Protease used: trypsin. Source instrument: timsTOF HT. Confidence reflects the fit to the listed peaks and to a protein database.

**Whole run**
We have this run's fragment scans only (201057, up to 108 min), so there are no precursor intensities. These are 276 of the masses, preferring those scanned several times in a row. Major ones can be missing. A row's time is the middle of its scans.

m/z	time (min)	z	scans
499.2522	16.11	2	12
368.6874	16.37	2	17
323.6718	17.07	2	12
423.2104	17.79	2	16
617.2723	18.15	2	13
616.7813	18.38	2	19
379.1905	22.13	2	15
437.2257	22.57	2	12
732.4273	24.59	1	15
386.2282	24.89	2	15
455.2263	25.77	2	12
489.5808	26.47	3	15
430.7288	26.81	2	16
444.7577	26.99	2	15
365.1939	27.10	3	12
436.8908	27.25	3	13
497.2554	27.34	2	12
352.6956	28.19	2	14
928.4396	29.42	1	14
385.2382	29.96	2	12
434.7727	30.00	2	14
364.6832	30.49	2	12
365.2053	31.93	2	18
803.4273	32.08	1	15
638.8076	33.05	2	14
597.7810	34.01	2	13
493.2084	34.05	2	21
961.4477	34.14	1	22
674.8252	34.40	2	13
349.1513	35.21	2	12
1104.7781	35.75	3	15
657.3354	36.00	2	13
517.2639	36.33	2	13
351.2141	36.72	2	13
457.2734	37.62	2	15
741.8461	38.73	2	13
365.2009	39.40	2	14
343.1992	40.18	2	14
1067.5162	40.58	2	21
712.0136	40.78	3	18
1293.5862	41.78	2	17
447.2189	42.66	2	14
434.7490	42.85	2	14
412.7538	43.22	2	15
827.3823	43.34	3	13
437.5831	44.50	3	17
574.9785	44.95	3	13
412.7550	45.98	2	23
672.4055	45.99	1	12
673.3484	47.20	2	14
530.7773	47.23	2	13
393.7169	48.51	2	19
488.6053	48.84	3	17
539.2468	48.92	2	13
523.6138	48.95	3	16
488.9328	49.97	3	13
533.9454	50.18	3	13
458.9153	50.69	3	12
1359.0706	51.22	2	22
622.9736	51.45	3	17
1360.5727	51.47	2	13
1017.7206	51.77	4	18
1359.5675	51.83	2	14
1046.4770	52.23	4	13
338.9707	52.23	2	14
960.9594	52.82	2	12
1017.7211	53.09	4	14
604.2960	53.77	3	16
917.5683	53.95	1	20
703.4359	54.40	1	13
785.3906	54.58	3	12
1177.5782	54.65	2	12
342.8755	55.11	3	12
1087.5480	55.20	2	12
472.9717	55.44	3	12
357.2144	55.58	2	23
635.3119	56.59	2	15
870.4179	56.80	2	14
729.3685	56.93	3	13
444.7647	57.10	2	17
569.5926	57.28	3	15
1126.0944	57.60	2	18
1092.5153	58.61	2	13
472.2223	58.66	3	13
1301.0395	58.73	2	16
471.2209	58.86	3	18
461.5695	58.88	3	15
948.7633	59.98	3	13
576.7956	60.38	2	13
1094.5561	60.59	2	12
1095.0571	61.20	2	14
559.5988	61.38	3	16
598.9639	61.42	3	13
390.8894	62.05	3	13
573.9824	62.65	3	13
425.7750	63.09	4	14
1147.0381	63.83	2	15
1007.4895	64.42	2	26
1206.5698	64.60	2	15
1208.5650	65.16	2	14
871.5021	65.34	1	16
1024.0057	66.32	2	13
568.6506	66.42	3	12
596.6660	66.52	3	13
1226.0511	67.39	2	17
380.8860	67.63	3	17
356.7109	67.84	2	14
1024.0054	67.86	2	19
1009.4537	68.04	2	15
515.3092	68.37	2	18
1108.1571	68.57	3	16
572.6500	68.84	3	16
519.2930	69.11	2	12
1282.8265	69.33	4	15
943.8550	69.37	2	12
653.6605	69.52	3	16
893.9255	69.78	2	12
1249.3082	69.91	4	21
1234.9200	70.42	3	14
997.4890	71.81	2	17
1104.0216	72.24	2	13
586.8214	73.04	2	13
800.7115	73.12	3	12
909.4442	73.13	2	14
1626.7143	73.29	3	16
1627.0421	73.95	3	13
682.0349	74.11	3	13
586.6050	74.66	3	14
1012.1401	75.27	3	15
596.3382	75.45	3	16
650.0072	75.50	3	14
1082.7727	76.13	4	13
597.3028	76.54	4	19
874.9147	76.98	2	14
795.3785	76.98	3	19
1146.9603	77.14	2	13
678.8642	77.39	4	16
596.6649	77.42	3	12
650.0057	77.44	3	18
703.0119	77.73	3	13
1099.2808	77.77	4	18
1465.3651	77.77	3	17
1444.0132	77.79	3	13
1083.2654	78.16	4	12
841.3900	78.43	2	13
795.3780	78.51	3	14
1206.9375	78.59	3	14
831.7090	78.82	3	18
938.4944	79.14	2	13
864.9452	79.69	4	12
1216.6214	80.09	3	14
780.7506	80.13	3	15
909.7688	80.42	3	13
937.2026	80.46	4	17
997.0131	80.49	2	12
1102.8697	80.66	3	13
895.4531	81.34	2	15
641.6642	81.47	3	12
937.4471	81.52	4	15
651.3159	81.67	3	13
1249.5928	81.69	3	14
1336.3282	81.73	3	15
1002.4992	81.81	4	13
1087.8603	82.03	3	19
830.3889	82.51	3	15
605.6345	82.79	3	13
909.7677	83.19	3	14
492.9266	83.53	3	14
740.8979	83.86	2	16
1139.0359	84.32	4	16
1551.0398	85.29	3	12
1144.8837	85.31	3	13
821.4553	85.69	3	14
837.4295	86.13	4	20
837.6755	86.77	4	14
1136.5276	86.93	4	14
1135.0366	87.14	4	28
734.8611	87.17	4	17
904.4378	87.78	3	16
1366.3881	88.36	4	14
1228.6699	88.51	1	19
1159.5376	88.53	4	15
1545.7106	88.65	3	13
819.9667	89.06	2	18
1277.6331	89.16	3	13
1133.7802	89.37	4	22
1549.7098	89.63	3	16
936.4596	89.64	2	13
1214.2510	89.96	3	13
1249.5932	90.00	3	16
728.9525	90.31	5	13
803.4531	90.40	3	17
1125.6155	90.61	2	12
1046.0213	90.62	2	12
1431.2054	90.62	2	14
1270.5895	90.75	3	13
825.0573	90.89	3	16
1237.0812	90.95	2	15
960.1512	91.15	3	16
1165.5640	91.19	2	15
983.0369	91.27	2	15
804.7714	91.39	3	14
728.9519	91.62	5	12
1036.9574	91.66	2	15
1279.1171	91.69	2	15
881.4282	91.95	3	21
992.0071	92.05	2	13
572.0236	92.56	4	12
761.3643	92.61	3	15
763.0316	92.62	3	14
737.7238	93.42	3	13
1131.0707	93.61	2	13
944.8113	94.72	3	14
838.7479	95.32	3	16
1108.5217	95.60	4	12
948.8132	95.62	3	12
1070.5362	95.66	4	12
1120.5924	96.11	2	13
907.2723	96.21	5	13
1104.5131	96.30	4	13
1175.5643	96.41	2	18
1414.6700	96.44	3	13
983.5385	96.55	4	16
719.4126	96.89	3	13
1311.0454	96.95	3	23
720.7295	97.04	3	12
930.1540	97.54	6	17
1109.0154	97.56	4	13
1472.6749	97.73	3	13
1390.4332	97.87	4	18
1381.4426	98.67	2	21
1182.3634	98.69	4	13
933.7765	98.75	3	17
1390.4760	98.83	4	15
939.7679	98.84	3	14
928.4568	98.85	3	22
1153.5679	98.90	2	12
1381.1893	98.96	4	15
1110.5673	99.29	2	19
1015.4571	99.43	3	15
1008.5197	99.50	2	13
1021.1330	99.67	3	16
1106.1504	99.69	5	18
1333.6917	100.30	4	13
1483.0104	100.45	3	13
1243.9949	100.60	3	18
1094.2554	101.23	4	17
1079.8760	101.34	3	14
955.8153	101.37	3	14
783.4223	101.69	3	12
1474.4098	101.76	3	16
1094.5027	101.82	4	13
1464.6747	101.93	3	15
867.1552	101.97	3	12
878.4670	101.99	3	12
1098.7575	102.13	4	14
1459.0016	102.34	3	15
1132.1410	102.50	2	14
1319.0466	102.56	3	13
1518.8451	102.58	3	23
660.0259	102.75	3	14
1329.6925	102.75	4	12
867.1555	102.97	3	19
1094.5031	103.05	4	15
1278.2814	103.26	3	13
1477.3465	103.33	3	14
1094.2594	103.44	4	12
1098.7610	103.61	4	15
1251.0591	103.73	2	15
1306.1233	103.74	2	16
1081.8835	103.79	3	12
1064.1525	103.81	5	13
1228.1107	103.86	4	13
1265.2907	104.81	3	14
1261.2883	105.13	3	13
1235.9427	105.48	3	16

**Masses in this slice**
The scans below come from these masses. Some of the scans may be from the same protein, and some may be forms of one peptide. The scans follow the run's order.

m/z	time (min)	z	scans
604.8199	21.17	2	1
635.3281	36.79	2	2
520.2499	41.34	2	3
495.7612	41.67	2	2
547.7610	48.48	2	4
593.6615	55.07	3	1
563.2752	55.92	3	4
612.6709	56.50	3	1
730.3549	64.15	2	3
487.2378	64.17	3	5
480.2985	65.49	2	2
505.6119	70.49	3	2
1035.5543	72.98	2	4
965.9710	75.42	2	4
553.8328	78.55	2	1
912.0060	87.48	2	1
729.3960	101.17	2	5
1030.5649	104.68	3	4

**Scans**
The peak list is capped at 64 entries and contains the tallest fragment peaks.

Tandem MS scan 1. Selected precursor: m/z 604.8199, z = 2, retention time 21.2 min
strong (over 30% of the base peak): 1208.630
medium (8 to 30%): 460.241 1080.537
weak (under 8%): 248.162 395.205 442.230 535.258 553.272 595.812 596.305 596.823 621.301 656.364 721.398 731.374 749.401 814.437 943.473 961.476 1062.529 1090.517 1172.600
Plausible peptides:
#1 KHEGTPVPDTK, 99%
Peak labels: y2 = 248.162 | b3 = 395.205 | y4-H2O = 442.230 | y4 = 460.241 | b5-H2O = 535.258 | b5 = 553.272 | parent-H2O++ = 595.812 | parent-NH3++ = 596.305 | y6 = 656.364 | a7 = 721.398 | b7 = 749.401 | y8 = 814.437 | y9 = 943.473 | b9 = 961.476 | b10 = 1062.529 | y10 = 1080.537 | parent = 1208.630

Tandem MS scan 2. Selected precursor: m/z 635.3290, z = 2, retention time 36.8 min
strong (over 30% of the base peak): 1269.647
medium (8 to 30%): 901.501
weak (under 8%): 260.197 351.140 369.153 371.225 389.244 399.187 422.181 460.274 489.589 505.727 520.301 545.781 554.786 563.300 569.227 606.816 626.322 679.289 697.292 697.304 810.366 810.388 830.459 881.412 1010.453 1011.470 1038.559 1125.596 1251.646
Plausible peptides:
#1 GSSHAEQLAELK, 99%
Peak labels: y2 = 260.197 | b4-H2O = 351.140 | b4 = 369.153 | y3-H2O = 371.225 | y3 = 389.244 | b5-H2O = 422.181 | y4 = 460.274 | b10++ = 505.727 | y10-NH3++ = 554.786 | y10++ = 563.300 | b6 = 569.227 | y11++ = 606.816 | parent-H2O++ = 626.322 | b7-H2O = 679.289 | b7 = 697.292 | b8 = 810.366 | y7 = 830.459 | b9 = 881.412 | y8 = 901.501 | b10 = 1010.453 | y9 = 1038.559 | y10 = 1125.596 | parent = 1269.647

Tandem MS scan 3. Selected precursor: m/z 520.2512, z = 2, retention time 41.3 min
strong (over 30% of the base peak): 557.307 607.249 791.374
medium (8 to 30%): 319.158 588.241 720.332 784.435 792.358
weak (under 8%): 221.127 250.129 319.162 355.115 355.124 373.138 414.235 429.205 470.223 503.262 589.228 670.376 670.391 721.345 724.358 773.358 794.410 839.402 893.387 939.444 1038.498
Plausible peptides:
#1 TFAIC(cam)QN(deam)GK, 95%
Peak labels: a2 = 221.127 | y3 = 319.162 | y5 = 607.249 | y6 = 720.332 | b6 = 721.345 | y7 = 791.374 | b8 = 893.387

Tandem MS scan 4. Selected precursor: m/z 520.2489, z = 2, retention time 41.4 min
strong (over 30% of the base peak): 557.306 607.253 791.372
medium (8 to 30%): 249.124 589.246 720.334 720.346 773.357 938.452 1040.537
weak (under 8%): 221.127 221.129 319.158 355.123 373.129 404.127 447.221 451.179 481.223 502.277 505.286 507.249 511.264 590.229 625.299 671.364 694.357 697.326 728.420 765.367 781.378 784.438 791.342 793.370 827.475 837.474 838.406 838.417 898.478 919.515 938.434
Same precursor as scan 3 and at about the same time. Recurring here: that scan's y3, y5, y6 and y7.
Plausible peptides:
#1 TFAIC(cam)QN(deam)GK, 95%
Peak labels: a2 = 221.129 | b2 = 249.124 | y3 = 319.158 | internal C(cam)QN(deam) = 404.127 | y4 = 447.221 | y5-NH3 = 590.229 | y5 = 607.253 | y6 = 720.334 | y7 = 791.372 | y8 = 938.434

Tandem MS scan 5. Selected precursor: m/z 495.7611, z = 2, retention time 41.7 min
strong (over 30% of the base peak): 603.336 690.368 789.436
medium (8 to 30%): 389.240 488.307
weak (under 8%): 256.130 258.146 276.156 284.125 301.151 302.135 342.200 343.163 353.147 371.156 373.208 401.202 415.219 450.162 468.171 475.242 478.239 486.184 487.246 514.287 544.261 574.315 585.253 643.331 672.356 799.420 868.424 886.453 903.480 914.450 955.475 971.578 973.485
Plausible peptides:
#1 SNVSDVLEK, 99%
Peak labels: y2-H2O = 258.146 | y2 = 276.156 | b3-NH3 = 284.125 | b3 = 301.151 | internal VSD = 302.135 | internal VLE = 342.200 | b4-NH3 = 371.156 | y3 = 389.240 | internal VSDV = 401.202 | internal SDVL = 415.219 | b5-NH3 = 486.184 | parent-NH3++ = 487.246 | y4 = 488.307 | b6-NH3 = 585.253 | y5 = 603.336 | y6-H2O = 672.356 | y6 = 690.368 | y7 = 789.436 | y8-NH3 = 886.453 | y8 = 903.480

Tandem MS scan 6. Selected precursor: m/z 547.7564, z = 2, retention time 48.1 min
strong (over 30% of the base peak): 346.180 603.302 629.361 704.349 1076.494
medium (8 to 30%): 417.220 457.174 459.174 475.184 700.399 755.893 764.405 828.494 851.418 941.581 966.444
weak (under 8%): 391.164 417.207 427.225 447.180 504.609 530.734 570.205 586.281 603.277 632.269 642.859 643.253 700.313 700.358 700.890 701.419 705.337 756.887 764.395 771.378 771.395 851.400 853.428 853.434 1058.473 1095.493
Plausible peptides:
#1 QDFTWAGNR, 99%
Peak labels: y3 = 346.180 | b3 = 391.164 | y7-H2O++ = 417.207 | y4 = 417.220 | b4-NH3 = 475.184 | y5 = 603.302 | y6 = 704.349 | y7 = 851.418 | y8 = 966.444

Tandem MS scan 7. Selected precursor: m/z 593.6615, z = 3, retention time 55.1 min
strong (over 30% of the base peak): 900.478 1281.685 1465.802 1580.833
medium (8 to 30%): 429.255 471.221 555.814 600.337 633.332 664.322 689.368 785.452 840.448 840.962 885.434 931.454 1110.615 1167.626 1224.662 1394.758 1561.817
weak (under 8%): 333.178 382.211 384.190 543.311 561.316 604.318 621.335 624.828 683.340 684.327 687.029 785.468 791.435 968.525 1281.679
Plausible peptides:
#1 VVDALGNPIDGKGPIDAK, 99%
Peak labels: y3 = 333.178 | internal LGNP = 382.211 | y5 = 543.311 | y11++ = 555.814 | y6 = 600.337 | y12-NH3++ = 604.318 | y14-NH3++ = 689.368 | y8 = 785.452 | y17++ = 840.448 | y9 = 900.478 | y11 = 1110.615 | y12 = 1224.662 | y13 = 1281.679 | y14 = 1394.758 | y15 = 1465.802 | b16 = 1561.817 | y16 = 1580.833

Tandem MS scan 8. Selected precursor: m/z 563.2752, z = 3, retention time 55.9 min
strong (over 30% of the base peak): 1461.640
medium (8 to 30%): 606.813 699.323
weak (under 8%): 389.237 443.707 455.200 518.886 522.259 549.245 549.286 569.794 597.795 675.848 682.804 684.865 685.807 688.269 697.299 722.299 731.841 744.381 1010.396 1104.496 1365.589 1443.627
Plausible peptides:
#1 IIPHYM(ox)DYYSLEK, 80%
Peak labels: y3 = 389.237 | b7++ = 443.707 | y10++ = 682.804 | y11-H2O = 1443.627 | y11 = 1461.640

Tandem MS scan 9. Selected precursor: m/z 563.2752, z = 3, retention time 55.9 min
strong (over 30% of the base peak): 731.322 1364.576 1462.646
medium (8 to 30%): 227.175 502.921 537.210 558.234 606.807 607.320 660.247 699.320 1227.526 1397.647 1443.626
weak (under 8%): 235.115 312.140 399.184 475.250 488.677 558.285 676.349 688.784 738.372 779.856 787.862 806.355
Plausible peptides:
#1 IIPHYM(ox)DYYSLEK, 90%
Peak labels: b2 = 227.175 | internal PHYM(ox)D = 660.247 | y11-CH4SO++ = 699.320 | y11++ = 731.322 | y12++ = 787.862 | y9 = 1227.526 | y10 = 1364.576 | y11-CH4SO = 1397.647 | y11-H2O = 1443.626

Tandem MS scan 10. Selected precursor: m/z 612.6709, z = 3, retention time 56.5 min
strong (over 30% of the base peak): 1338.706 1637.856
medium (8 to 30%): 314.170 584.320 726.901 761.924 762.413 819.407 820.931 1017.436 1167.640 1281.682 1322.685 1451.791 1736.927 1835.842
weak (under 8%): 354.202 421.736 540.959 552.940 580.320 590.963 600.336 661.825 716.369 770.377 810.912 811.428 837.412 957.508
Compared with scan 7, the neutral mass is about 57.03 Da heavier. Shared peaks include scan 7's y6. Shifted by that mass, divided by the ion's charge: that scan's y9 to 957.508, y11 to 1167.640, y11++ to 584.320, y12 to 1281.682, y13 to 1338.706.
Plausible peptides:
#1 VVDALGNPIDGK(cam)GPIDAK, 60%
Peak labels: b3 = 314.170 | y8++ = 421.736 | y11++ = 584.320 | y6 = 600.336 | y15++ = 761.924 | y16-NH3++ = 810.912 | y9 = 957.508 | y11 = 1167.640 | y12 = 1281.682 | y13 = 1338.706 | y14 = 1451.791 | y16 = 1637.856 | y17 = 1736.927

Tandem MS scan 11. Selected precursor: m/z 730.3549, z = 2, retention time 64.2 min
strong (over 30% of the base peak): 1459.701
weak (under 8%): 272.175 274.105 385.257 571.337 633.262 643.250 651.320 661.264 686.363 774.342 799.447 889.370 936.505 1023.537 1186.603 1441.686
Plausible peptides:
#1 SADYSHLDWIPR, 99%
Peak labels: y2 = 272.175 | b3 = 274.105 | y3 = 385.257 | y4 = 571.337 | a6 = 633.262 | b6-H2O = 643.250 | y10++ = 651.320 | b6 = 661.264 | y5 = 686.363 | b7 = 774.342 | y6 = 799.447 | b8 = 889.370 | y7 = 936.505 | y8 = 1023.537 | y9 = 1186.603 | parent = 1459.701

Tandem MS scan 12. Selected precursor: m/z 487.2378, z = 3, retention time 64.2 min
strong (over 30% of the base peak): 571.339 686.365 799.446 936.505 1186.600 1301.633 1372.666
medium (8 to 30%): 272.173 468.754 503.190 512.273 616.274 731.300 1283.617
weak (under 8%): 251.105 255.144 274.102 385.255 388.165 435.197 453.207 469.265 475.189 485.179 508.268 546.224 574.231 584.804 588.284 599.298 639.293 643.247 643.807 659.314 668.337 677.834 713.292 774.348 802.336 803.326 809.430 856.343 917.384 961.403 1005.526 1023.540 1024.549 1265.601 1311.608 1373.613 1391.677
The same neutral mass as scan 11, in a different charge state and at about the same time. Recurring here: scan 11's y2, y3, y4, y5, y6, y7, y8 and y9.
Plausible peptides:
#1 SADYSHLDWIPR, 99%
Peak labels: internal YS = 251.105 | y2-NH3 = 255.144 | y2 = 272.173 | b3 = 274.102 | y3 = 385.255 | internal YSH = 388.165 | internal SHLD = 453.207 | y7++ = 468.754 | internal DYSH = 503.190 | y8++ = 512.273 | y4 = 571.339 | y9-H2O++ = 584.804 | b6-H2O = 643.247 | y11-H2O++ = 677.834 | y5 = 686.365 | b7 = 774.348 | y6 = 799.446 | y7 = 936.505 | y8-H2O = 1005.526 | y8 = 1023.540 | y8 13C = 1024.549 | y9 = 1186.600 | y10-H2O = 1283.617 | y10 = 1301.633 | y11 = 1372.666

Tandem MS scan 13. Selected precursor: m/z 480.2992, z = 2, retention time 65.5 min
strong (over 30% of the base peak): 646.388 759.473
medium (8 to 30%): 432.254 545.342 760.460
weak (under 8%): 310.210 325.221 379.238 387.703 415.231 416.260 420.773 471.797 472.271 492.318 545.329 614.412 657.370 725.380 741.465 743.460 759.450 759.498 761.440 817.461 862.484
Plausible peptides:
#1 TVLTLLGSR, 99%
Peak labels: y4-NH3 = 415.231 | y8-H2O++ = 420.773 | y4 = 432.254 | y5 = 545.342 | y6 = 646.388 | y7-H2O = 741.465 | y7 = 759.473

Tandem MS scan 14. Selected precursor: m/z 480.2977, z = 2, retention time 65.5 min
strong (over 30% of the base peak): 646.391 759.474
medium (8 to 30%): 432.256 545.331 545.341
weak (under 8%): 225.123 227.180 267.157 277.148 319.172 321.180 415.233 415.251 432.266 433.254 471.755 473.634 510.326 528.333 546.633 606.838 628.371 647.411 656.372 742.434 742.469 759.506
Same precursor as scan 13 and at about the same time. Shared peaks include that scan's y4, y5, y6 and y7.
Plausible peptides:
#1 TVLTLLGSR, 99%
Peak labels: y3 = 319.172 | y4-NH3 = 415.233 | b4 = 415.251 | y4 = 432.256 | b5-H2O = 510.326 | b5 = 528.333 | y5 = 545.341 | y6-H2O = 628.371 | y6 = 646.391 | y7-NH3 = 742.434 | y7 = 759.474

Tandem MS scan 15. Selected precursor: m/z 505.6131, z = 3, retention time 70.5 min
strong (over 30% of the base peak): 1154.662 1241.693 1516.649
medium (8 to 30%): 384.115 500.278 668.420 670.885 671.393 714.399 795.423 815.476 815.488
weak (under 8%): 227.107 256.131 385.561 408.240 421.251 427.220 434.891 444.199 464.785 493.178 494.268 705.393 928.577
Plausible peptides:
#1 SSVSPELFGHILTK, 99%
Peak labels: b3-H2O = 256.131 | y7++ = 408.240 | internal SPEL = 427.220 | y8++ = 464.785 | y6 = 668.420 | y12++ = 670.885 | y12++ 13C = 671.393 | y13-H2O++ = 705.393 | y13++ = 714.399 | y7 = 815.476 | y8 = 928.577 | y10 = 1154.662 | y11 = 1241.693

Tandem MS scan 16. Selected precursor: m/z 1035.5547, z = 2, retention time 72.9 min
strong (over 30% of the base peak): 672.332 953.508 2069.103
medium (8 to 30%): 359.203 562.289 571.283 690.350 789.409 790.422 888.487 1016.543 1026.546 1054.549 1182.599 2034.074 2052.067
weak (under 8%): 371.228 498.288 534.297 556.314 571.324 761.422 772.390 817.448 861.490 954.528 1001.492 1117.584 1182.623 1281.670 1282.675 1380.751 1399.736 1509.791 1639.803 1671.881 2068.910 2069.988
Plausible peptides:
#1 VADIYQVVQTPAITPDPSR, 99%
Peak labels: y3 = 359.203 | b5 = 562.289 | y5 = 571.283 | y6 = 672.332 | b6 = 690.350 | a7 = 761.422 | b7-NH3 = 772.390 | b7 = 789.409 | b8 = 888.487 | y9 = 953.508 | b9 = 1016.543 | parent-H2O++ = 1026.546 | y10 = 1054.549 | b10 = 1117.584 | y11 = 1182.623 | y12 = 1281.670 | y12 13C = 1282.675 | y13 = 1380.751 | y15 = 1671.881

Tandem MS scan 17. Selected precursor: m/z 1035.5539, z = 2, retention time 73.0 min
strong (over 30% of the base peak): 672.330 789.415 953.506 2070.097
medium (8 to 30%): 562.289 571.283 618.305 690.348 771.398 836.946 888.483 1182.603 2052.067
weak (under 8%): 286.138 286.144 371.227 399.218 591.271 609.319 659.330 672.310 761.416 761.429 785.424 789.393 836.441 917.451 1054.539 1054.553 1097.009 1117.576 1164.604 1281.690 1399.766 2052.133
The same precursor as scan 16 and at about the same time. The peaks in common include scan 16's b8, b10, y5, y6, y9, y10, y11 and y12.
Plausible peptides:
#1 VADIYQVVQTPAITPDPSR, 99%
Peak labels: b3 = 286.138 | a4 = 371.227 | b4 = 399.218 | b5 = 562.289 | y5 = 571.283 | y6 = 672.330 | b6 = 690.348 | a7 = 761.416 | b7-H2O = 771.398 | y7 = 785.424 | b7 = 789.415 | y15++ = 836.441 | b8 = 888.483 | y9 = 953.506 | y10 = 1054.553 | b10 = 1117.576 | y11-H2O = 1164.604 | y11 = 1182.603 | y12 = 1281.690 | parent = 2070.097

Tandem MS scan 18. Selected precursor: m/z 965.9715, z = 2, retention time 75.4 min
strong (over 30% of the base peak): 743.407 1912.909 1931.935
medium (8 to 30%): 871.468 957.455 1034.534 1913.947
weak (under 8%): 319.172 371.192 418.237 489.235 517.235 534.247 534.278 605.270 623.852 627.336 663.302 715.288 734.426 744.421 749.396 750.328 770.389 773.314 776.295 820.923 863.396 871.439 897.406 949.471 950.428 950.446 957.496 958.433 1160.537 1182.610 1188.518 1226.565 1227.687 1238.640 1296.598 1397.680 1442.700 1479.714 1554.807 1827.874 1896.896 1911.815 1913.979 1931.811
Plausible peptides:
#1 QELYSEFYQPLDVGSR, 99%
Peak labels: y3 = 319.172 | b3 = 371.192 | y4 = 418.237 | b4-NH3 = 517.235 | b4 = 534.247 | y7 = 743.407 | b6 = 750.328 | y8 = 871.468 | b7 = 897.406 | parent-NH3++ = 957.455 | y9 = 1034.534 | b9 = 1188.518 | y12 = 1397.680

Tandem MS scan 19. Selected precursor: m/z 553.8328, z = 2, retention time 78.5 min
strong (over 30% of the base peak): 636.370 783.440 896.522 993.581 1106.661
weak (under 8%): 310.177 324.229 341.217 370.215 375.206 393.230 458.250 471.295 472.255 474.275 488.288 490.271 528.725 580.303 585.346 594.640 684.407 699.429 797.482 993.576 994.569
Plausible peptides:
#1 LPIFGGIVYK, 99%
Peak labels: y2 = 310.177 | b3 = 324.229 | b4 = 471.295 | internal PIFGG = 472.255 | b6 = 585.346 | y6 = 636.370 | y7 = 783.440 | b8 = 797.482 | y8 = 896.522 | y9 = 993.576 | parent = 1106.661

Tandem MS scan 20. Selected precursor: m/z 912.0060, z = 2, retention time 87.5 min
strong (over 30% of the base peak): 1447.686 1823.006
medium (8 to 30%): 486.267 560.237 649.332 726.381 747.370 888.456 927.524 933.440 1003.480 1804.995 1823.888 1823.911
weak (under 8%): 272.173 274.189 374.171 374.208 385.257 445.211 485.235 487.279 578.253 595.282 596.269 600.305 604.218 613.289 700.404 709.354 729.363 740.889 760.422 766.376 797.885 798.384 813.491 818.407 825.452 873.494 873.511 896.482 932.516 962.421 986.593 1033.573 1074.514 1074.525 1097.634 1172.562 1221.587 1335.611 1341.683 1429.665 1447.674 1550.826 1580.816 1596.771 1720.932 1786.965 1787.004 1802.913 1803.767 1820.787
Plausible peptides:
#1 QIADGQLGINLSEVLPR, 90%
Peak labels: y2 = 272.173 | y3 = 385.257 | b5 = 485.235 | b6-H2O = 595.282 | b6-NH3 = 596.269 | b6 = 613.289 | y6 = 700.404 | b7-NH3 = 709.354 | b7 = 726.381 | b8-NH3 = 766.376 | y7 = 813.491 | b9 = 896.482 | y8 = 927.524 | y10 = 1097.634 | parent = 1823.006

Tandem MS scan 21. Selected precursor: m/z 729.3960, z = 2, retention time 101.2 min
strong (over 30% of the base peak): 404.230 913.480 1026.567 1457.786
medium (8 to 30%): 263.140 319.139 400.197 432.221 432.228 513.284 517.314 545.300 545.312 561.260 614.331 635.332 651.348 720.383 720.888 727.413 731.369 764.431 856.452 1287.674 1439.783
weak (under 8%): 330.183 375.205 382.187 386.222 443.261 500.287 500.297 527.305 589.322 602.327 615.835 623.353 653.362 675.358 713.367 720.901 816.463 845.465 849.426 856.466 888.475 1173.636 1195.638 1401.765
Plausible peptides:
#1 GIGGFLGELTLHPF, 99%
Peak labels: y2 = 263.140 | internal IGGF = 375.205 | y3-H2O = 382.187 | y3 = 400.197 | a5 = 404.230 | b5 = 432.221 | y4 = 513.284 | a6 = 517.314 | b6-H2O = 527.305 | b6 = 545.312 | b12-H2O++ = 589.322 | b7 = 602.327 | y5 = 614.331 | y11++ = 615.835 | y12-H2O++ = 635.332 | b8-H2O = 713.367 | parent-H2O++ = 720.383 | parent-NH3++ = 720.888 | y6 = 727.413 | b8 = 731.369 | y7 = 856.452 | y8 = 913.480 | y9 = 1026.567 | y10 = 1173.636 | b12 = 1195.638 | y12 = 1287.674 | parent = 1457.786

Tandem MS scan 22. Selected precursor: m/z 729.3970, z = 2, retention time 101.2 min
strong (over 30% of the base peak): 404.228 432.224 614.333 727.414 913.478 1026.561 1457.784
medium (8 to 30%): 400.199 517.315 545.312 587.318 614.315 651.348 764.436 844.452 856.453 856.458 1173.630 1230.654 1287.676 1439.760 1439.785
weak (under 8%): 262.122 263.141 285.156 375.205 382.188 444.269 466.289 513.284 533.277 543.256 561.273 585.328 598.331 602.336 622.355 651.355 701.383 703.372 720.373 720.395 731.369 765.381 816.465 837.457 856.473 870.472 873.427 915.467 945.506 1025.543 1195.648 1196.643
Same precursor as scan 21 and at about the same time. Recurring here: that scan's y4, y5, y6, y7, y8, y9, y10 and y12.
Plausible peptides:
#1 GIGGFLGELTLHPF, 99%
Peak labels: y2 = 263.141 | b4 = 285.156 | internal IGGF = 375.205 | y3-H2O = 382.188 | y3 = 400.199 | a5 = 404.228 | b5 = 432.224 | y4 = 513.284 | a6 = 517.315 | b6 = 545.312 | y10++ = 587.318 | b12++ = 598.331 | b7 = 602.336 | y5 = 614.333 | parent-H2O++ = 720.395 | y6 = 727.414 | b8 = 731.369 | a9 = 816.465 | b9 = 844.452 | y7 = 856.458 | y8 = 913.478 | b10 = 945.506 | y9 = 1026.561 | y10 = 1173.630 | b12 = 1195.648 | b12 13C = 1196.643 | y11 = 1230.654 | y12 = 1287.676 | parent = 1457.784

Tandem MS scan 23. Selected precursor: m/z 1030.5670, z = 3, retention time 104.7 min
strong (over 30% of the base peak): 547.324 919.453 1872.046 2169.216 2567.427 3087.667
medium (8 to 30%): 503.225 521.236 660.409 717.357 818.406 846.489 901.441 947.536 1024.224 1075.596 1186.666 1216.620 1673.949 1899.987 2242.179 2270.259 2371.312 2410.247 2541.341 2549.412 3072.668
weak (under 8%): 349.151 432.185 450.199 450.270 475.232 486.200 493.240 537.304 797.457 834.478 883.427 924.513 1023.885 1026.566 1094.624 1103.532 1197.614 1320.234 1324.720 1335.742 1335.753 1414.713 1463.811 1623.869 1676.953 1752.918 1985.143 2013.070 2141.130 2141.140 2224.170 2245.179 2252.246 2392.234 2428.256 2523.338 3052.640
Plausible peptides:
#1 QTDVIERLEQQVRNAATIAVHTIAGAER, 20%
#2 TLAYIGVTLYVIASQIEHVPAM(ox)LETIVK picked at isotope +1, 10%
More than one peptide fits the precursor and some of the fragments.
Peak labels, taking the likeliest candidate: nothing assigned

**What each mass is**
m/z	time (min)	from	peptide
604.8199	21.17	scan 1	KHEGTPVPDTK
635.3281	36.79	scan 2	GSSHAEQLAELK
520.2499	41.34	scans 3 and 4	TFAIC(cam)QN(deam)GK
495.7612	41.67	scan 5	SNVSDVLEK
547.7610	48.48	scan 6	QDFTWAGNR
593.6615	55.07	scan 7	VVDALGNPIDGKGPIDAK
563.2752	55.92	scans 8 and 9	IIPHYM(ox)DYYSLEK
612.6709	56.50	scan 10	VVDALGNPIDGK(cam)GPIDAK (uncertain)
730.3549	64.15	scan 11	SADYSHLDWIPR
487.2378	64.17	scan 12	SADYSHLDWIPR
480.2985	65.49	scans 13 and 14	TVLTLLGSR
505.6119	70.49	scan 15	SSVSPELFGHILTK
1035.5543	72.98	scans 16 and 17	VADIYQVVQTPAITPDPSR
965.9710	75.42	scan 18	QELYSEFYQPLDVGSR
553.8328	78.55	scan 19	LPIFGGIVYK
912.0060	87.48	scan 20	QIADGQLGINLSEVLPR
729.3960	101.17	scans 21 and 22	GIGGFLGELTLHPF
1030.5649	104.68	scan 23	QTDVIERLEQQVRNAATIAVHTIAGAER (only a guess)